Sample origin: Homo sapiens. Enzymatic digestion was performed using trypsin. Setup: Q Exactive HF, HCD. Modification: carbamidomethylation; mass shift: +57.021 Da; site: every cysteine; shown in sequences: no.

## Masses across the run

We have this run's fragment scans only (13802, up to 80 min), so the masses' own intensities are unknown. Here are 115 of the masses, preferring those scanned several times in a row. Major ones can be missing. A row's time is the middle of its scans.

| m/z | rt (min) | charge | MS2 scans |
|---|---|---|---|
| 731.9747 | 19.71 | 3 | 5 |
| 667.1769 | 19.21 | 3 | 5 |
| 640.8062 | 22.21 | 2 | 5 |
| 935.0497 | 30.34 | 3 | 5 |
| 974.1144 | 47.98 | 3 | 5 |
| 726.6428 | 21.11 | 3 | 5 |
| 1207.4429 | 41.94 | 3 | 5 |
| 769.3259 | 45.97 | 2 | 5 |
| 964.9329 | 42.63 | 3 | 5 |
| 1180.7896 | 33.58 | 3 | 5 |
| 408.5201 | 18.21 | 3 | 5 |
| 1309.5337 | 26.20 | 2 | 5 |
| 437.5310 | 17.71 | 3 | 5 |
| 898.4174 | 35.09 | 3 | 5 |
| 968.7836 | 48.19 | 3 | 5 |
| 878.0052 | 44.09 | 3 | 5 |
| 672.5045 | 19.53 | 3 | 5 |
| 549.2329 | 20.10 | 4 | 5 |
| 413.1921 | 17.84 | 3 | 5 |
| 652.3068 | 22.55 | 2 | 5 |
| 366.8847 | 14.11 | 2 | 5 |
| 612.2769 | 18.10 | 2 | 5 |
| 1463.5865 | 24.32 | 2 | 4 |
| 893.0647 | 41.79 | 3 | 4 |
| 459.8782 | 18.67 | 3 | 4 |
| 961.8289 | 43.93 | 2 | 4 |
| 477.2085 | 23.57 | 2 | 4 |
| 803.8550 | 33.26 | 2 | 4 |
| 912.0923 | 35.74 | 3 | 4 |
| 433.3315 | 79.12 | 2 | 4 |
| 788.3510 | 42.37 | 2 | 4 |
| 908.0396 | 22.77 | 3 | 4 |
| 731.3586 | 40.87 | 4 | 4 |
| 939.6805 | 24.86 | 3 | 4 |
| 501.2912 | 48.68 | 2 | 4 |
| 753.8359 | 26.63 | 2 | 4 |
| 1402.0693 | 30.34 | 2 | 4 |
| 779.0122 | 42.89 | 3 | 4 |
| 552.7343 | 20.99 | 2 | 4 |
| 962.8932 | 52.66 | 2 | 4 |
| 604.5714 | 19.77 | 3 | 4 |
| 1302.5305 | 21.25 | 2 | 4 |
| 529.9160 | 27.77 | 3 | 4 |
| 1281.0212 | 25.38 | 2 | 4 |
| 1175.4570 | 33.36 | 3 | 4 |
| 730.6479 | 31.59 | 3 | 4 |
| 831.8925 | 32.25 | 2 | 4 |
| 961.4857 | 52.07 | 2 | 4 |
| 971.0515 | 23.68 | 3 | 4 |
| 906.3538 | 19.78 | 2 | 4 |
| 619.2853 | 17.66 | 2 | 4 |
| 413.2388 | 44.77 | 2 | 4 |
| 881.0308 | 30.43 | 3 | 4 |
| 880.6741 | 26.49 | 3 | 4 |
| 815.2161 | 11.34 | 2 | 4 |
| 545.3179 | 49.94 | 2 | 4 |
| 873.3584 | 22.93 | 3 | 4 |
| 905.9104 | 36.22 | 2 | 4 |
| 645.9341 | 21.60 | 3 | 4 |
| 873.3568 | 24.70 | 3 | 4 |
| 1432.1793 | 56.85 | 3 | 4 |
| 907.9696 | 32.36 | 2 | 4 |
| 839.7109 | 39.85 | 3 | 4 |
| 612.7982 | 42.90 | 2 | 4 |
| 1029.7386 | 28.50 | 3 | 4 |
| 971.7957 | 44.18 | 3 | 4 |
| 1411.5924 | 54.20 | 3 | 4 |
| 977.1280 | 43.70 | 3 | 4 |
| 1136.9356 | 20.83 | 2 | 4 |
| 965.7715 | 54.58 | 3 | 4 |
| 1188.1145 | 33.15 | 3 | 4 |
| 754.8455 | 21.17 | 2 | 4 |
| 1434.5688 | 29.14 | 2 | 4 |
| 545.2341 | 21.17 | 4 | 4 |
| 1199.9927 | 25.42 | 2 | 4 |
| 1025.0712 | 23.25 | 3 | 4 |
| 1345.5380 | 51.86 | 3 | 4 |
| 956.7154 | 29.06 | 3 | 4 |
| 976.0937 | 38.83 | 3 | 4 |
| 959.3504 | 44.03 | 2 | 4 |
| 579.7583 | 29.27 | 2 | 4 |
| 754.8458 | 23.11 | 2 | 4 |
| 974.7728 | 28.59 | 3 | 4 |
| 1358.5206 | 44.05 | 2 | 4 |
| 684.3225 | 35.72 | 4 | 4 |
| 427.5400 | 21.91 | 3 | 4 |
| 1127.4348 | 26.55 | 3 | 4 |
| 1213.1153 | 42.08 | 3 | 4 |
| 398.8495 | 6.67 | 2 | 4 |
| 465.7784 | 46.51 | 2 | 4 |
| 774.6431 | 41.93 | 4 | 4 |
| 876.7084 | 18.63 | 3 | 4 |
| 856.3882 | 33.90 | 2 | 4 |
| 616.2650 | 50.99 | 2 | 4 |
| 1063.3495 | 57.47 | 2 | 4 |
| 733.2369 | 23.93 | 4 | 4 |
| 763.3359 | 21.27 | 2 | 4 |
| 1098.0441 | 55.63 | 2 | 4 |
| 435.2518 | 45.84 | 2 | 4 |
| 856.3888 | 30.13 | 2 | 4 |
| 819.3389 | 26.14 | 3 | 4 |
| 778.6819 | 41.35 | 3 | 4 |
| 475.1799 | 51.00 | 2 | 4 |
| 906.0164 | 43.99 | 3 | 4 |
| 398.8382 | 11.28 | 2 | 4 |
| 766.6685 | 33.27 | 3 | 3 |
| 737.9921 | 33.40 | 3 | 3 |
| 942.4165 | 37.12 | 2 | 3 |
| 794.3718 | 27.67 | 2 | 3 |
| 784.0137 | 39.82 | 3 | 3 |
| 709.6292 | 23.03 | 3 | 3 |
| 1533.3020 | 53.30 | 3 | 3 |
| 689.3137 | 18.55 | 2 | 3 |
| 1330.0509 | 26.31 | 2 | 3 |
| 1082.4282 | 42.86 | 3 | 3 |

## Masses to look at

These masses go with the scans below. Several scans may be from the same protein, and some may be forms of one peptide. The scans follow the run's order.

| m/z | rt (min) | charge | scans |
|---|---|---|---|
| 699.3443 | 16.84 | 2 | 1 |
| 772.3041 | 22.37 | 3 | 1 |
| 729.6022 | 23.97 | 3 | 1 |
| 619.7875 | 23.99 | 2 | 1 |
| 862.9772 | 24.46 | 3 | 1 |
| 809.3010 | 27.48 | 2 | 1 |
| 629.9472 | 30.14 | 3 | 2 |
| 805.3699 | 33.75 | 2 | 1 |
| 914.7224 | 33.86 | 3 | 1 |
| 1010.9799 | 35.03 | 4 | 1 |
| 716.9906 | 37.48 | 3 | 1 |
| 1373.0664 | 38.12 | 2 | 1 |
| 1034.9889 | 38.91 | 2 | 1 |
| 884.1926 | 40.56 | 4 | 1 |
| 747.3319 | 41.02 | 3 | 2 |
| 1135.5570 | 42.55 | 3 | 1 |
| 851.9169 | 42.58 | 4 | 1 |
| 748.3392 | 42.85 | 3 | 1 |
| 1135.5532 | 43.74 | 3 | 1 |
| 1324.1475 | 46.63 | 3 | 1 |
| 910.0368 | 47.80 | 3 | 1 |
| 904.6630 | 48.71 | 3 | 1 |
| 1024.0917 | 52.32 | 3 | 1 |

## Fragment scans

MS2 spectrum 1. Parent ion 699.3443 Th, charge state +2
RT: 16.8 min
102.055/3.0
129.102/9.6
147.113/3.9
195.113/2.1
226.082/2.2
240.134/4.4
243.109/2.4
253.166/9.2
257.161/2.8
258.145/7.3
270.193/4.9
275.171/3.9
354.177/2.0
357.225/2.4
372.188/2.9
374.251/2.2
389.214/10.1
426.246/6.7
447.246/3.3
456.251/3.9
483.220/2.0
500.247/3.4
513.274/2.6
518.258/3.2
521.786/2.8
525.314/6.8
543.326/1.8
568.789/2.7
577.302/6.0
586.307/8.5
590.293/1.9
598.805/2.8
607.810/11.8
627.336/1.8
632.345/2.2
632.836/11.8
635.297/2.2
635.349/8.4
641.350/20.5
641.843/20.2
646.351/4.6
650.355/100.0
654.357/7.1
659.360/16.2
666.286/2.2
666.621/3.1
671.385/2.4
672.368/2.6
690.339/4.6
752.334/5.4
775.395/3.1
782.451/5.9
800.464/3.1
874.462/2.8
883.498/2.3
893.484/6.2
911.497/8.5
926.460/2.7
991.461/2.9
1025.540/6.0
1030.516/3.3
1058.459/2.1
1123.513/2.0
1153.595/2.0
Peak identities: immonium E at 102.055 | y1-H2O at 129.102 | y1 at 147.113 | int NQ at 243.109 | b2-NH3 at 253.166 | y2-H2O at 257.161 | y2-NH3 at 258.145 | b2 at 270.193 | y2 at 275.171 | b3 at 357.225 | y3-NH3 at 372.188 | y3 at 389.214 | b4-H3PO4 at 426.246 | b8-H3PO4(2+) at 456.251 | y4-H2O at 500.247 | b9-H3PO4(2+) at 513.274 | y4 at 518.258 | b5-H3PO4 at 525.314 | b10-H3PO4(2+) at 577.302 | y5 at 646.351 | parent-H3PO4(2+) at 650.355 | b6-H3PO4 at 654.357 | parent-H2O(2+) at 690.339 | b6 at 752.334 | y6 at 775.395 | b7-H3PO4 at 782.451 | y7 at 874.462 | b8-H3PO4 at 911.497 | b8-H2O at 991.461 | b9-H3PO4 at 1025.540 | y9-H3PO4 at 1030.516 | b9 at 1123.513 | b10-H3PO4 at 1153.595
Proposed peptide: IRSS(+79.97)VEKENQK, probability 0.95

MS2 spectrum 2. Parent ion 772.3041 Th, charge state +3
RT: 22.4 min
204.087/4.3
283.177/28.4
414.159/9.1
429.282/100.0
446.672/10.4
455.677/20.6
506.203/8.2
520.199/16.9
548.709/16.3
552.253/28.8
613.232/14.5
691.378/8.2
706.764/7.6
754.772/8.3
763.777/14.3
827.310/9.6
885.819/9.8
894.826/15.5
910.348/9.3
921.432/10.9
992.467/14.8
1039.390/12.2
Peak identities: int PGK at 283.177 | b6(2+) at 414.159 | y4 at 429.282 | b7-H3PO4(2+) at 455.677 | b8-H3PO4(2+) at 520.199 | b9-H3PO4(2+) at 548.709 | b4 at 552.253 | b10-H3PO4(2+) at 613.232 | y6 at 691.378 | b13-H3PO4(2+) at 763.777 | b6 at 827.310 | b15-H3PO4(2+) at 894.826 | b7-H3PO4 at 910.348 | y8 at 921.432 | y9 at 992.467 | b8-H3PO4 at 1039.390
Proposed peptide: EREHCDT(+79.97)EGEADDFDPGKK, probability 0.98

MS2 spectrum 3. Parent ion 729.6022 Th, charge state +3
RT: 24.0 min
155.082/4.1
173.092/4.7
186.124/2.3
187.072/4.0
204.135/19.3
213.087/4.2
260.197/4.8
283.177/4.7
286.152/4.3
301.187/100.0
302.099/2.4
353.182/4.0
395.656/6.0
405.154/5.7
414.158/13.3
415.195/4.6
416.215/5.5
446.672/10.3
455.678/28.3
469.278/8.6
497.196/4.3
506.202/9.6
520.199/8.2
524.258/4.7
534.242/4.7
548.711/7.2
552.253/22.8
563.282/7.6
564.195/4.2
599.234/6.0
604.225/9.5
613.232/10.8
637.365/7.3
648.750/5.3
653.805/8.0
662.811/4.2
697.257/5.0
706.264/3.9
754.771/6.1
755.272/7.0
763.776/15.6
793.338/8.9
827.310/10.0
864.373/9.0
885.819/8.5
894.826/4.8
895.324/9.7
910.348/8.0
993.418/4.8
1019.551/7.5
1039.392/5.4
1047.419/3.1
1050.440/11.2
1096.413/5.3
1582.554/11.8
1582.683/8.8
Relative to scan 2, this peptide measures about 128.11 Da lighter. Recurring here: that scan's b4, b6 and b6(2+). Shifted by that mass: that scan's y6 to 563.282 (y5 here), y8 to 793.338 (y7 here), y9 to 864.373 (y8 here).
Peak identities: int PG at 155.082 | y2-H2O at 186.124 | int EG at 187.072 | y2 at 204.135 | int DP at 213.087 | y3-H2O at 283.177 | b2 at 286.152 | y3 at 301.187 | int ADD at 302.099 | b6-H2O(2+) at 405.154 | b6(2+) at 414.158 | b3 at 415.195 | y4 at 416.215 | b7-H3PO4(2+) at 455.678 | b8-H3PO4(2+) at 520.199 | a4 at 524.258 | b4-H2O at 534.242 | b9-H3PO4(2+) at 548.711 | b4 at 552.253 | y5 at 563.282 | b10-H3PO4(2+) at 613.232 | b11-H3PO4(2+) at 648.750 | b12-H3PO4(2+) at 706.264 | b13-H3PO4(2+) at 763.776 | y7 at 793.338 | b6 at 827.310 | y8 at 864.373 | b15-H3PO4(2+) at 894.826 | b15-H3PO4(2+)+i at 895.324 | b7-H3PO4 at 910.348 | y9 at 993.418 | b8-H3PO4 at 1039.392 | y10 at 1050.440 | b9-H3PO4 at 1096.413
Proposed peptide: EREHCDT(+79.97)EGEADDFDPGK, probability 0.99

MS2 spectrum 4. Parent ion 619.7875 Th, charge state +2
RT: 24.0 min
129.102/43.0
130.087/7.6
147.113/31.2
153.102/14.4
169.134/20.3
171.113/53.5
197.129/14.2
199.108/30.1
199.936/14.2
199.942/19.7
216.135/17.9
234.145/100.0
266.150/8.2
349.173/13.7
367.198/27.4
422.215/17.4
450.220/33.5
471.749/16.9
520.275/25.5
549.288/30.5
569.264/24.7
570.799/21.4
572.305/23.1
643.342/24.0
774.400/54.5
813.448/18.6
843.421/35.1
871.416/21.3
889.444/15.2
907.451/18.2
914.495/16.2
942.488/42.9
Peak identities: y1-H2O at 129.102 | y1-NH3 at 130.087 | y1 at 147.113 | int PV-CO at 169.134 | a2 at 171.113 | int PV at 197.129 | b2 at 199.108 | y2-H2O at 216.135 | y2 at 234.145 | y3 at 349.173 | b4-H3PO4 at 367.198 | y8-H3PO4(2+) at 422.215 | y4 at 450.220 | y9-H3PO4(2+) at 471.749 | y10-H3PO4(2+) at 520.275 | y5 at 549.288 | y10(2+) at 569.264 | parent-H3PO4(2+) at 570.799 | y7 at 774.400 | y8-H3PO4 at 843.421 | b9-H3PO4 at 907.451 | y9-H3PO4 at 942.488
Proposed peptide: TPVS(+79.97)PQVTDSK, probability 0.99

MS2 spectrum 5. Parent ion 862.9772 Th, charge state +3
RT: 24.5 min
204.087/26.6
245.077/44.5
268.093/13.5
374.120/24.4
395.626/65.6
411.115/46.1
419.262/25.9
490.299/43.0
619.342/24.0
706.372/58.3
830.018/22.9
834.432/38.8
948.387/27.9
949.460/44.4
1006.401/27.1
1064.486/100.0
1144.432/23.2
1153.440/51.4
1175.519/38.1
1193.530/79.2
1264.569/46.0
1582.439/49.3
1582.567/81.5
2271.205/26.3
Peak identities: int ED at 245.077 | int EDE at 374.120 | y4 at 419.262 | y5 at 490.299 | y6 at 619.342 | y7 at 706.372 | y8 at 834.432 | y17(2+) at 948.387 | y9 at 949.460 | y10 at 1064.486 | y11-H2O at 1175.519 | y11 at 1193.530 | y12 at 1264.569
Proposed peptide: LS(+79.97)S(+79.97)EDEEEDEAEDDQSEASGKK, probability 0.90

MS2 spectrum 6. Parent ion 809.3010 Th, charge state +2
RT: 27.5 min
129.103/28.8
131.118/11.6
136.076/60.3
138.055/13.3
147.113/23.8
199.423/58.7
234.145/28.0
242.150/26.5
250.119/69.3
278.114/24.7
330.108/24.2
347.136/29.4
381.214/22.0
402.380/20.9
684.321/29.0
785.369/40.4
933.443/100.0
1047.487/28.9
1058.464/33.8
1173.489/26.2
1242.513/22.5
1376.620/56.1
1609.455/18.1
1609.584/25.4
Peak identities: y1-H2O at 129.103 | immonium Y at 136.076 | y1 at 147.113 | y2 at 234.145 | a2 at 250.119 | b2 at 278.114 | b3-H3PO4 at 347.136 | y3 at 381.214 | y6 at 684.321 | y7 at 785.369 | y10 at 1058.464 | y11 at 1173.489 | y12-H3PO4 at 1242.513
Proposed peptide: NYS(+79.97)DGSETSSEFSK, probability 0.99

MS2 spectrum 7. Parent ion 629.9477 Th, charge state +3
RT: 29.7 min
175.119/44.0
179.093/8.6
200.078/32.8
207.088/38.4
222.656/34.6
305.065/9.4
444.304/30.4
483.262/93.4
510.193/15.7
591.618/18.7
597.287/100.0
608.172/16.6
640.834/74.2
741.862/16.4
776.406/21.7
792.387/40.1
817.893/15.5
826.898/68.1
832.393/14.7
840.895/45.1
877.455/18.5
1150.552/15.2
Peak identities: y1 at 175.119 | b2-H3PO4 at 207.088 | y3(2+) at 222.656 | b2 at 305.065 | y3 at 444.304 | y8(2+) at 483.262 | b5-H3PO4 at 510.193 | parent-H3PO4(3+) at 597.287 | b5 at 608.172 | y11(2+) at 640.834 | y13(2+) at 741.862 | y6-NH3 at 776.406 | y14(2+) at 792.387 | y15-H3PO4(2+) at 826.898 | y7-NH3 at 877.455 | y10-NH3 at 1150.552
Proposed peptide: HS(+79.97)TSDLSDATFSDIRR, probability 0.90

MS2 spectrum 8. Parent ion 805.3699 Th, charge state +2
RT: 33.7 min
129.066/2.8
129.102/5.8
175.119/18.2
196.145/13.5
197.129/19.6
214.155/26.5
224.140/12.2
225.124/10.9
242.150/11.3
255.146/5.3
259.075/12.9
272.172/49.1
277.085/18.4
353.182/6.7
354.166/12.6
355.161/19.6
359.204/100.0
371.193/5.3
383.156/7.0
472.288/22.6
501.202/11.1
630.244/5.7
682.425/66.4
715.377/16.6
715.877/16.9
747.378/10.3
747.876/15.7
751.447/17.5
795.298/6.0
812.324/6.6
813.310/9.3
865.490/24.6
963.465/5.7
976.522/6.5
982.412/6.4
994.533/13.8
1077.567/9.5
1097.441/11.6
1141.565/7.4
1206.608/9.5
Peak identities: y1 at 175.119 | a2 at 214.155 | b2-H2O at 224.140 | b2-NH3 at 225.124 | b2 at 242.150 | y2-NH3 at 255.146 | int EM(+15.99)-H2O at 259.075 | y2 at 272.172 | int EM(+15.99) at 277.085 | b3-H2O at 353.182 | b3-NH3 at 354.166 | y3 at 359.204 | b3 at 371.193 | y4 at 472.288 | b4-NH3 at 501.202 | b5-NH3 at 630.244 | y6 at 682.425 | y7-H3PO4 at 751.447 | y8-H3PO4 at 865.490 | y8 at 963.465 | y9-H3PO4 at 994.533 | y10-H3PO4 at 1141.565
Proposed peptide: QLEM(+15.99)ENS(+79.97)PLLSPR, probability 0.99

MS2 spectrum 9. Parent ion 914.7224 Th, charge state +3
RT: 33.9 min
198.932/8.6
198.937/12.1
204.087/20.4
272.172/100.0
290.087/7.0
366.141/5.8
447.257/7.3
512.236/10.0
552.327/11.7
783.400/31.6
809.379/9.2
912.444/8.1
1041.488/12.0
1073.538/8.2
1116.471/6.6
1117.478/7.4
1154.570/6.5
Peak identities: y2 at 272.172 | int PLGED at 512.236 | b6-H3PO4 at 552.327 | y7 at 783.400 | y8 at 912.444 | y9 at 1041.488 | b11-H3PO4 at 1116.471 | b11-H3PO4+i at 1117.478 | y10 at 1154.570
Proposed peptide: LGRGS(+79.97)VSDCSDGTSELEEPLGEDPR, probability 0.50; alternatively LGRGSVS(+79.97)DCSDGTSELEEPLGEDPR, probability 0.15; alternatively LGRGSVSDCS(+79.97)DGTSELEEPLGEDPR, probability 0.15

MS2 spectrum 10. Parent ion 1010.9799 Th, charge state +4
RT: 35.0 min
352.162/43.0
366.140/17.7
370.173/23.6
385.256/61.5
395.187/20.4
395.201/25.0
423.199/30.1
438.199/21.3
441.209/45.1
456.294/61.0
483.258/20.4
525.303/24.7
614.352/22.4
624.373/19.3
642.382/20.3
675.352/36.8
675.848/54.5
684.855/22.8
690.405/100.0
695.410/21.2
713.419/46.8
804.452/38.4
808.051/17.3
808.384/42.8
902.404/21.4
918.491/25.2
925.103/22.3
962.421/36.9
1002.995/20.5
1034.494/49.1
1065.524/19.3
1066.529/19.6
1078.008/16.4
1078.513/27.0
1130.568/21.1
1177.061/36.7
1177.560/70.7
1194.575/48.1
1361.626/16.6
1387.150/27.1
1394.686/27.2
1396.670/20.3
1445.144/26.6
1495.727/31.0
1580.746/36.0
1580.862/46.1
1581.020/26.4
Peak identities: int PGNT at 370.173 | y3 at 385.256 | int PGNTA at 441.209 | y4 at 456.294 | b6-H2O at 525.303 | b7-H2O at 624.373 | b7 at 642.382 | y6 at 690.405 | b8-H2O at 695.410 | b8 at 713.419 | y7 at 804.452 | y8 at 918.491 | y19(2+) at 1034.494 | y9 at 1065.524 | y9+i at 1066.529 | y20(2+) at 1078.008 | y20(2+)+i at 1078.513 | y10-CH4SO at 1130.568 | y22(2+) at 1177.061 | y22(2+)+i at 1177.560 | y10 at 1194.575 | y12 at 1394.686 | y13 at 1495.727
Proposed peptide: IVVGSSVAPGNTAPS(+79.97)PSSPTSPTSDATTSLEM(+15.99)NNPHAIPR, probability 0.45; alternatively IVVGSSVAPGNTAPSPSS(+79.97)PTSPTSDATTSLEM(+15.99)NNPHAIPR, probability 0.25; alternatively IVVGSSVAPGNT(+79.97)APSPSSPTSPTSDATTSLEM(+15.99)NNPHAIPR, probability 0.10; alternatively IVVGSSVAPGNTAPSPS(+79.97)SPTSPTSDATTSLEM(+15.99)NNPHAIPR, probability 0.05

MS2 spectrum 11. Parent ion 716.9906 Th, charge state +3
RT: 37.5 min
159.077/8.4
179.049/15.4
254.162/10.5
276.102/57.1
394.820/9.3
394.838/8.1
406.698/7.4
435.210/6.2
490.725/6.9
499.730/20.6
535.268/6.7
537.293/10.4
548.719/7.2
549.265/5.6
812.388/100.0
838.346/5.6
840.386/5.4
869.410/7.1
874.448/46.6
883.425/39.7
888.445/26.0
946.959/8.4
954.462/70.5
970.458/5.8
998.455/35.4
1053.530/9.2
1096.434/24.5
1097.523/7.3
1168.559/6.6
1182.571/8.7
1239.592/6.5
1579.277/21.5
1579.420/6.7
Peak identities: b2 at 159.077 | y1 at 179.049 | int PR at 254.162 | y2 at 276.102 | y6(2+) at 406.698 | b8-H3PO4(2+) at 435.210 | b9-H3PO4(2+) at 499.730 | int PRPW at 537.293 | b9(2+) at 548.719 | b10-H3PO4(2+) at 549.265 | y6 at 812.388 | b7 at 838.346 | b8-H3PO4 at 869.410 | y7 at 883.425 | b16-H3PO4(2+) at 888.445 | y16-H3PO4(2+) at 946.959 | y8 at 954.462 | b9-H3PO4 at 998.455 | y9 at 1053.530 | b9 at 1096.434 | b10-H3PO4 at 1097.523 | b11-H3PO4 at 1168.559 | y10 at 1182.571 | b12-H3PO4 at 1239.592
Proposed peptide: SAS(+79.97)QDRLEEVAAPRPWPC, probability 0.95

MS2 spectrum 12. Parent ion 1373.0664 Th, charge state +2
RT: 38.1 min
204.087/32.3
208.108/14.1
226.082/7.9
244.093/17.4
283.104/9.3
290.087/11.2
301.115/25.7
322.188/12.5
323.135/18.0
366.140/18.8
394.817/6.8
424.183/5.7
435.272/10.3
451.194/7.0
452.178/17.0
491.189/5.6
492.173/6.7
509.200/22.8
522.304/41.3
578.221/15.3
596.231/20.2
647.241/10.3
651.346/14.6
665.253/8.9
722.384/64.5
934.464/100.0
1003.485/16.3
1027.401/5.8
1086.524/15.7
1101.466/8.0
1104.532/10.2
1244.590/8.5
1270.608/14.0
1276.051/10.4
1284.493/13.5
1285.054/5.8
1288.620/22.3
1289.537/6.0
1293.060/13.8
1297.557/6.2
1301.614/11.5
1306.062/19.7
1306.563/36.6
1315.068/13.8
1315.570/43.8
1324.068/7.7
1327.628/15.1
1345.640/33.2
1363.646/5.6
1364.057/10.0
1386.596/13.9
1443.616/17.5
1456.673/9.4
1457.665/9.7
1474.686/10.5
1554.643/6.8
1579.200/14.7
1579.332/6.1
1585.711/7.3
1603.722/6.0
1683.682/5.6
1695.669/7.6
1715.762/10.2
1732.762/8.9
Peak identities: b2-H2O at 208.108 | int NE-H2O at 226.082 | int NE at 244.093 | int NEG-H2O at 283.104 | int NEG at 301.115 | y2 at 322.188 | b3-NH3 at 323.135 | y3 at 435.272 | b4-H2O at 451.194 | b4-NH3 at 452.178 | b5-NH3 at 509.200 | y4 at 522.304 | b6-NH3 at 596.231 | y5 at 651.346 | y6 at 722.384 | y8 at 934.464 | y9-H3PO4 at 1003.485 | b10-NH3 at 1027.401 | y9 at 1101.466 | y10-H3PO4 at 1104.532 | b12-H2O at 1284.493 | y12-H3PO4 at 1288.620 | y11 at 1289.537 | parent-H3PO4(2+) at 1324.068 | y13-H3PO4 at 1345.640 | parent-H2O(2+) at 1364.057 | y12 at 1386.596 | y13 at 1443.616 | y14-H3PO4 at 1474.686 | y14-H2O at 1554.643 | y15-H3PO4 at 1603.722 | y15-H2O at 1683.682 | y16-H3PO4 at 1732.762
Proposed peptide: QPNEGSSSQEEEGPSTS(+79.97)PDAESLFR, probability 0.99

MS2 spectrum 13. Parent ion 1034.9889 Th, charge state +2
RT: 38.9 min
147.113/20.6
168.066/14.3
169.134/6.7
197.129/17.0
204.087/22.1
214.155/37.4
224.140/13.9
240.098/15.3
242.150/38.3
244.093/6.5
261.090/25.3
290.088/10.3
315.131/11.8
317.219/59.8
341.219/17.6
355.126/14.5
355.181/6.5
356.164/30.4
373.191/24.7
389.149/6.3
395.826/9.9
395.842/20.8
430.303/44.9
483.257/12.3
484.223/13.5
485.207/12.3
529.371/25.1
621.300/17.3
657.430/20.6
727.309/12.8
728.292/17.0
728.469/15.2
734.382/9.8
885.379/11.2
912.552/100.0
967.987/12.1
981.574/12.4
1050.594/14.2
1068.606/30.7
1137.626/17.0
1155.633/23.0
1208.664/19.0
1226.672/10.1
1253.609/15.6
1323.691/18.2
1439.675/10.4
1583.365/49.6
Peak identities: y1 at 147.113 | a2 at 214.155 | b2-H2O at 224.140 | b2 at 242.150 | int QD at 244.093 | int ME at 261.090 | int QDA at 315.131 | y3 at 317.219 | int QVI at 341.219 | b3-H2O at 355.181 | b3-NH3 at 356.164 | b3 at 373.191 | int MEQ at 389.149 | y4 at 430.303 | int PSAQV at 483.257 | b4-H2O at 484.223 | b4-NH3 at 485.207 | y5 at 529.371 | y6 at 657.430 | b6-H2O at 727.309 | b6-NH3 at 728.292 | y7 at 728.469 | b8-H2O at 885.379 | y9 at 912.552 | y10-H3PO4 at 981.574 | y11-H3PO4 at 1068.606 | y12-H3PO4 at 1155.633 | y13-H3PO4 at 1226.672 | y12 at 1253.609 | y14 at 1439.675
Proposed peptide: QLMEQDASSS(+79.97)PSAQVIGLK, probability 0.95

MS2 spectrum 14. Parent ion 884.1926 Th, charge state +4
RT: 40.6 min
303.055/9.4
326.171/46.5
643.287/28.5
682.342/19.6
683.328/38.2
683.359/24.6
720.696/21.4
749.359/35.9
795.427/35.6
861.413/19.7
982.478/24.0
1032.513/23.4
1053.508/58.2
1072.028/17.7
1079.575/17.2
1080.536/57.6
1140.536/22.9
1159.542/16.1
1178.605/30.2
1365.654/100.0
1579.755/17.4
Peak identities: int PVE at 326.171 | int PVEIEN at 682.342 | y12(2+) at 683.328 | y5 at 683.359 | y19(3+) at 720.696 | y15(2+) at 861.413 | y17(2+) at 982.478 | y9 at 1053.508 | y19-NH3(2+) at 1072.028 | b12-H3PO4 at 1079.575 | y19(2+) at 1080.536 | y10 at 1140.536 | b12-H2O at 1159.542 | y21(2+) at 1178.605 | y12 at 1365.654
Proposed peptide: SALPVS(+79.97)PSISSAPVPVEIENLPQSPGTDQHDRK picked at isotope +1, probability 0.50; alternatively SALPVSPS(+79.97)ISSAPVPVEIENLPQSPGTDQHDRK picked at isotope +1, probability 0.15; alternatively SALPVSPSIS(+79.97)SAPVPVEIENLPQSPGTDQHDRK picked at isotope +1, probability 0.10; alternatively S(+79.97)ALPVSPSISSAPVPVEIENLPQSPGTDQHDRK picked at isotope +1, probability 0.10

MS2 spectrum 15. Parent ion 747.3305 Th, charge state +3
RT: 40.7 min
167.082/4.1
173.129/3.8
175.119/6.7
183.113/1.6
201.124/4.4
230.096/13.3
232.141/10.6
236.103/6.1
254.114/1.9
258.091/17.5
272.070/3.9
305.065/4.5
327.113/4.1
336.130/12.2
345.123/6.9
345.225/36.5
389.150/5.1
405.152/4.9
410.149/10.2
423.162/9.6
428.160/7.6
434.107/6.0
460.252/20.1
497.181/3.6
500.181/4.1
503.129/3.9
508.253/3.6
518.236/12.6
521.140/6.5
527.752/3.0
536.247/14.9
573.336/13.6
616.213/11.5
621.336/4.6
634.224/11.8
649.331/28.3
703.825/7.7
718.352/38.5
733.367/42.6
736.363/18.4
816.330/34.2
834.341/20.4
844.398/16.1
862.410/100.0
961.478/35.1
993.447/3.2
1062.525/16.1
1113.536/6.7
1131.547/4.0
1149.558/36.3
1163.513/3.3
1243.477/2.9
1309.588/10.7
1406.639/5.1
Peak identities: int SL-CO at 173.129 | y1 at 175.119 | int SL-H2O at 183.113 | int SL at 201.124 | int PC-CO at 230.096 | y2 at 232.141 | int PC at 258.091 | b2 at 305.065 | int SPC-H2O at 327.113 | b3-H3PO4 at 336.130 | int SPC at 345.123 | y3 at 345.225 | int VEC at 389.150 | b4-H3PO4 at 423.162 | b3 at 434.107 | y4 at 460.252 | b4-H2O at 503.129 | b4 at 521.140 | b5-H3PO4 at 536.247 | y5 at 573.336 | b5-H2O at 616.213 | b5 at 634.224 | b6-H3PO4 at 649.331 | y12(2+) at 703.825 | y6 at 733.367 | b7-H3PO4 at 736.363 | b7-H2O at 816.330 | b7 at 834.341 | y7-H2O at 844.398 | y7 at 862.410 | y8 at 961.478 | b9-H3PO4 at 993.447 | y9 at 1062.525 | y10-H2O at 1131.547 | y10 at 1149.558 | y11 at 1309.588 | y12 at 1406.639
Proposed peptide: S(+79.97)HESLLSPCSTVECLDLGR, probability 0.99

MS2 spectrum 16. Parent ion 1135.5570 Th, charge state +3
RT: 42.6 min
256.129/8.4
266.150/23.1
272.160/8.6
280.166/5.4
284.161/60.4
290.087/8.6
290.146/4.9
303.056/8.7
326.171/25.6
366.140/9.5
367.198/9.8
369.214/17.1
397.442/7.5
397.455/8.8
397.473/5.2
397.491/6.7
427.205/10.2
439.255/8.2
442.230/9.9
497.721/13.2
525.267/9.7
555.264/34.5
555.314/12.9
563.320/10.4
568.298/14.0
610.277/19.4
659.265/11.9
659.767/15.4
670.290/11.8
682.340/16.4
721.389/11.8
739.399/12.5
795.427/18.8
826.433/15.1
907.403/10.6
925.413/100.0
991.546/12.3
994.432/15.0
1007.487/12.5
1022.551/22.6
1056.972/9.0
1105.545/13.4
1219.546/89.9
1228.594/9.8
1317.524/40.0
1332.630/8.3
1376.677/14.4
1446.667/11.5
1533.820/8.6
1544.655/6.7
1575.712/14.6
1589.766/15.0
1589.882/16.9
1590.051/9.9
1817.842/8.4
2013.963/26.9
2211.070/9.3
Peak identities: int SAP at 256.129 | int PVS-H2O at 266.150 | b3 at 272.160 | int PVS at 284.161 | y2 at 290.146 | int PVE at 326.171 | b4 at 369.214 | y3 at 427.205 | int PVEI at 439.255 | y9-H3PO4(2+) at 497.721 | y4 at 555.264 | b6 at 555.314 | int PVEIE at 568.298 | y11-H3PO4(2+) at 610.277 | y11(2+) at 659.265 | y11(2+)+i at 659.767 | y5 at 670.290 | int PVEIEN at 682.340 | b8-H2O at 721.389 | b8 at 739.399 | y8-H2O at 907.403 | y8 at 925.413 | y9-H3PO4 at 994.432 | y18-H3PO4(2+) at 1007.487 | y20-H3PO4(2+) at 1105.545 | y11-H3PO4 at 1219.546 | y11 at 1317.524 | y12-H3PO4 at 1332.630 | y26-H3PO4(2+) at 1376.677 | y13-H3PO4 at 1446.667 | y13 at 1544.655 | y14-H3PO4 at 1575.712 | y16-H3PO4 at 1817.842 | y18-H3PO4 at 2013.963
Proposed peptide: SALPVSPSISSAPVPVEIENLPQS(+79.97)PGTDQHDR, probability 0.99

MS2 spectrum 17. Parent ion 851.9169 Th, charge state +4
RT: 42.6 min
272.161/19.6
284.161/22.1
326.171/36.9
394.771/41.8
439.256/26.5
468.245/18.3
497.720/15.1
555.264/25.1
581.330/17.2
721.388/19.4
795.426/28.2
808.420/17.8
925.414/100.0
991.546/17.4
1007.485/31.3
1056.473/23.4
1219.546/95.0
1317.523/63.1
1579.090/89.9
The same neutral mass as scan 16, in a different charge state and at about the same time. The peaks in common include that scan's b3, y4, y8 and y11.
Peak identities: b3 at 272.161 | int PVS at 284.161 | int PVE at 326.171 | int PVEI at 439.256 | int PVSPS at 468.245 | y9-H3PO4(2+) at 497.720 | y4 at 555.264 | int PVSPSI at 581.330 | b8-H2O at 721.388 | y8 at 925.414 | y18-H3PO4(2+) at 1007.485 | y18(2+) at 1056.473 | y11-H3PO4 at 1219.546 | y11 at 1317.523
Proposed peptide: SALPVSPSISSAPVPVEIENLPQS(+79.97)PGTDQHDR, probability 0.60

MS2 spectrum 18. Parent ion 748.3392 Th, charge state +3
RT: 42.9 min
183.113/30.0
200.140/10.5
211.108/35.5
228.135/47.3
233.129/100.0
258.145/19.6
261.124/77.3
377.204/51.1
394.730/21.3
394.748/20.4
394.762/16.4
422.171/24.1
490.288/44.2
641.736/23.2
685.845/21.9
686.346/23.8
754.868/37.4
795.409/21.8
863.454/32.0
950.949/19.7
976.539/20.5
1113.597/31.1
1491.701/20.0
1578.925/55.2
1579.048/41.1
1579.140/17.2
Peak identities: a2 at 200.140 | b2-NH3 at 211.108 | b2 at 228.135 | y2-H2O at 258.145 | y3 at 377.204 | y4 at 490.288 | y11(2+) at 685.845 | y11(2+)+i at 686.346 | y7 at 863.454 | y8 at 976.539 | y9 at 1113.597
Proposed peptide: INPYMSS(+79.97)PCHIEMILTEK, probability 0.60; alternatively INPYMS(+79.97)SPCHIEMILTEK, probability 0.20; alternatively INPY(+79.97)MSSPCHIEMILTEK, probability 0.05

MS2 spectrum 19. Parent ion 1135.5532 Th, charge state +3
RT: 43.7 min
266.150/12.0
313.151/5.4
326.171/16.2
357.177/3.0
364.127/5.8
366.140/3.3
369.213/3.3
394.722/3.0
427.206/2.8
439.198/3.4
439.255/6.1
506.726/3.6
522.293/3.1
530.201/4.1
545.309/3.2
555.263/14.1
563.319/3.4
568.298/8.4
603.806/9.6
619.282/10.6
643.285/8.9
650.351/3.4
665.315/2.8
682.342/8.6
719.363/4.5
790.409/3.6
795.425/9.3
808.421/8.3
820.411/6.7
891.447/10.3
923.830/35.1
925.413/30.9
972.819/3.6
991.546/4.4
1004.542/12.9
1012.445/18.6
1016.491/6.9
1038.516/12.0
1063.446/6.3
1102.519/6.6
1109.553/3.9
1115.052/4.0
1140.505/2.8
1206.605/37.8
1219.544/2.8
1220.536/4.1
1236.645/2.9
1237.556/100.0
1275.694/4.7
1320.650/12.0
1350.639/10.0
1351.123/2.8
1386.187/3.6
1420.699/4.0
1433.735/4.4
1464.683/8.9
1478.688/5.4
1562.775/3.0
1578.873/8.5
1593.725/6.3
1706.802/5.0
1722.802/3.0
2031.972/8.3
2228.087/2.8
Same precursor as scan 16. A modification may sit on another residue here, which would move the fragments between the two sites. The peaks in common include that scan's b4, y3, y4 and y8.
Peak identities: int PQS at 313.151 | int PVE at 326.171 | int IEN at 357.177 | int PVS(+79.97) at 364.127 | b4 at 369.213 | y3 at 427.206 | int PVEI at 439.255 | y9(2+) at 506.726 | int PVPVE at 522.293 | y4 at 555.263 | int PVEIE at 568.298 | y11(2+) at 619.282 | int PVEIEN at 682.342 | y8 at 925.413 | y9 at 1012.445 | y18(2+) at 1016.491 | y10 at 1140.505 | y11-H2O at 1219.544 | y11-NH3 at 1220.536 | y11 at 1237.556 | b14-H3PO4 at 1275.694 | y12 at 1350.639 | y13 at 1464.683 | y14 at 1593.725 | y15 at 1706.802 | y18 at 2031.972 | y20 at 2228.087
Proposed peptide: SALPVS(+79.97)PSISSAPVPVEIENLPQSPGTDQHDR, probability 0.60; alternatively SALPVSPSISS(+79.97)APVPVEIENLPQSPGTDQHDR, probability 0.10; alternatively SALPVSPSIS(+79.97)SAPVPVEIENLPQSPGTDQHDR, probability 0.10; alternatively SALPVSPS(+79.97)ISSAPVPVEIENLPQSPGTDQHDR, probability 0.10

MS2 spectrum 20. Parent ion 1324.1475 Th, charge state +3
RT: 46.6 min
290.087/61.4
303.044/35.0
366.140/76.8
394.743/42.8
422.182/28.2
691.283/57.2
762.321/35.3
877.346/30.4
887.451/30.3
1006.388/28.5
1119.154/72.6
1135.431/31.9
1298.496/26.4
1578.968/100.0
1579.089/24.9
Peak identities: y3 at 422.182 | y6 at 691.283 | y7 at 762.321 | y8 at 877.346 | b8 at 887.451 | y9 at 1006.388 | y10 at 1135.431 | y11 at 1298.496
Proposed peptide: IEPPTSYVSDGCADGEES(+79.97)DCLT(+79.97)EYEEDAGPDCSR, probability 0.25; alternatively IEPPTSYVS(+79.97)DGCADGEESDCLT(+79.97)EYEEDAGPDCSR, probability 0.15; alternatively IEPPTSYVS(+79.97)DGCADGEES(+79.97)DCLTEYEEDAGPDCSR, probability 0.10

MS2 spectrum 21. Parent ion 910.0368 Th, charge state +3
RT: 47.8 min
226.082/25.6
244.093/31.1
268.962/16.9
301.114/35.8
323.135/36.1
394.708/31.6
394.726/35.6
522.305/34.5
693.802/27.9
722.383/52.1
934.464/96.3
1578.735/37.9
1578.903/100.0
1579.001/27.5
Peak identities: int NE-H2O at 226.082 | int NE at 244.093 | int NEG at 301.114 | b3 at 323.135 | y4 at 522.305 | y12(2+) at 693.802 | y6 at 722.383 | y8 at 934.464
Proposed peptide: (-17.03)-QPNEGSSSQEEEGPSTS(+79.97)PDAESLFR, probability 0.45; alternatively (-17.03)-QPNEGSSSQEEEGPS(+79.97)TSPDAESLFR, probability 0.05

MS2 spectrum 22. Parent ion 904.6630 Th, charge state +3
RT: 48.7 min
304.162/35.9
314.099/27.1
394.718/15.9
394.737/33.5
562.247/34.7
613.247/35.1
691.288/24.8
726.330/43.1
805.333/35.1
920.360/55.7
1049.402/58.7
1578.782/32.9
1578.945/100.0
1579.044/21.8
Peak identities: y2 at 304.162 | y4 at 562.247 | b6-H3PO4 at 613.247 | y5 at 691.288 | b7-H3PO4 at 726.330 | y6 at 805.333 | y7 at 920.360 | y8 at 1049.402
Proposed peptide: GDS(+79.97)IEEILADS(+79.97)EDEEDNEEEER, probability 0.90

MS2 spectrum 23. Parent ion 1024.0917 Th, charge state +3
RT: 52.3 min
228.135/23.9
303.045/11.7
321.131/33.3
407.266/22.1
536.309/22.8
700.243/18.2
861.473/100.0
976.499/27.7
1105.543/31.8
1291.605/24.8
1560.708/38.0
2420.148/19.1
Peak identities: b2 at 228.135 | y3 at 407.266 | y4 at 536.309 | y7 at 861.473 | y8 at 976.499 | y9 at 1105.543 | y11 at 1291.605 | y14-H3PO4 at 1560.708
Proposed peptide: NLTANDPS(+79.97)QEYVAS(+79.97)EGEEDPEVEFLK, probability 0.50; alternatively NLT(+79.97)ANDPSQEYVAS(+79.97)EGEEDPEVEFLK, probability 0.25; alternatively NLTANDPSQEY(+79.97)VAS(+79.97)EGEEDPEVEFLK, probability 0.05

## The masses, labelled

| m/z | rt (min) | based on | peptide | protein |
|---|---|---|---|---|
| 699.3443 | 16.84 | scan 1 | IRSS(+79.97)VEKENQK | PPIG |
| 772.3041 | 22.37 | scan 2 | EREHCDT(+79.97)EGEADDFDPGKK | BRD9 |
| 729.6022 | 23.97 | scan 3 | EREHCDT(+79.97)EGEADDFDPGK | BRD9 |
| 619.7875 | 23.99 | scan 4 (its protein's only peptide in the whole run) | TPVS(+79.97)PQVTDSK | KLF11 (rests on one peptide) |
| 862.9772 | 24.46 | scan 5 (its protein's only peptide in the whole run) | LS(+79.97)S(+79.97)EDEEEDEAEDDQSEASGKK | NGDN (rests on one peptide) |
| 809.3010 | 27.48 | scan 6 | NYS(+79.97)DGSETSSEFSK | OSBPL3 |
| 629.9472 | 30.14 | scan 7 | HS(+79.97)TSDLSDATFSDIRR | ARHGAP23 |
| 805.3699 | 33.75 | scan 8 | QLEM(+15.99)ENS(+79.97)PLLSPR | EPB41L5 |
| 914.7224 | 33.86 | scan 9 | LGRGS(+79.97)VSDCSDGTSELEEPLGEDPR (site uncertain) | ERF |
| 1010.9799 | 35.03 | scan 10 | IVVGSSVAPGNTAPS(+79.97)PSSPTSPTSDATTSLEM(+15.99)NNPHAIPR (site uncertain) | NUMB |
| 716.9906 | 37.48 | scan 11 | SAS(+79.97)QDRLEEVAAPRPWPC | ARHGAP23 |
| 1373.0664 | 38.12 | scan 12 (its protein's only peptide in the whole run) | QPNEGSSSQEEEGPSTS(+79.97)PDAESLFR | MAGEA4 (rests on one peptide) |
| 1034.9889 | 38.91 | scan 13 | QLMEQDASSS(+79.97)PSAQVIGLK | OSBPL3 |
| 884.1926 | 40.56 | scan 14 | SALPVS(+79.97)PSISSAPVPVEIENLPQSPGTDQHDRK picked at isotope +1 (site uncertain) | EPB41L5 |
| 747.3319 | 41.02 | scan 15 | S(+79.97)HESLLSPCSTVECLDLGR | RASAL2 |
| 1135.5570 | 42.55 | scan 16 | SALPVSPSISSAPVPVEIENLPQS(+79.97)PGTDQHDR | EPB41L5 |
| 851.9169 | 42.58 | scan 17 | SALPVSPSISSAPVPVEIENLPQS(+79.97)PGTDQHDR (uncertain) | EPB41L5, if the peptide is right |
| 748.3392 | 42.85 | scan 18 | INPYMSS(+79.97)PCHIEMILTEK (site uncertain) | RPL17 |
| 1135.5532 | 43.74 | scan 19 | SALPVS(+79.97)PSISSAPVPVEIENLPQSPGTDQHDR (site uncertain) | EPB41L5 |
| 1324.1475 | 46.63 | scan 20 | IEPPTSYVSDGCADGEES(+79.97)DCLT(+79.97)EYEEDAGPDCSR (only a guess) | PNPLA6, if the peptide is right |
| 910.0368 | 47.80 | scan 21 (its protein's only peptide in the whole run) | (-17.03)-QPNEGSSSQEEEGPSTS(+79.97)PDAESLFR (only a guess) | MAGEA4, if the peptide is right (rests on one peptide) |
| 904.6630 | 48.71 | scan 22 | GDS(+79.97)IEEILADS(+79.97)EDEEDNEEEER | RRP12 |
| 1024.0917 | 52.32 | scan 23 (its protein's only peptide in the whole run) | NLTANDPS(+79.97)QEYVAS(+79.97)EGEEDPEVEFLK (site uncertain) | CIR1 (rests on one peptide) |

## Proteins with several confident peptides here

- Scans 2 and 3: 2 peptides of Bromodomain-containing protein 9 (BRD9, Q9H8M2). These scans cover residues 97-115 of its 597 residues.
- Scans 6 and 13: 2 peptides of Oxysterol-binding protein-related protein 3 (OSBPL3, Q9H4L5). These scans cover residues 318-331 and 363-381 of its 887 residues.
- Scans 7 and 11: 2 peptides of Rho GTPase-activating protein 23 (ARHGAP23, Q9P227). These scans cover residues 314-331 and 676-691 of its 1491 residues.
- Scans 8, 14, 16 and 19: 3 peptides of Band 4.1-like protein 5 (EPB41L5, Q9HCM4). These scans cover residues 413-445 and 511-523 of its 733 residues. Scan 17 may belong here too.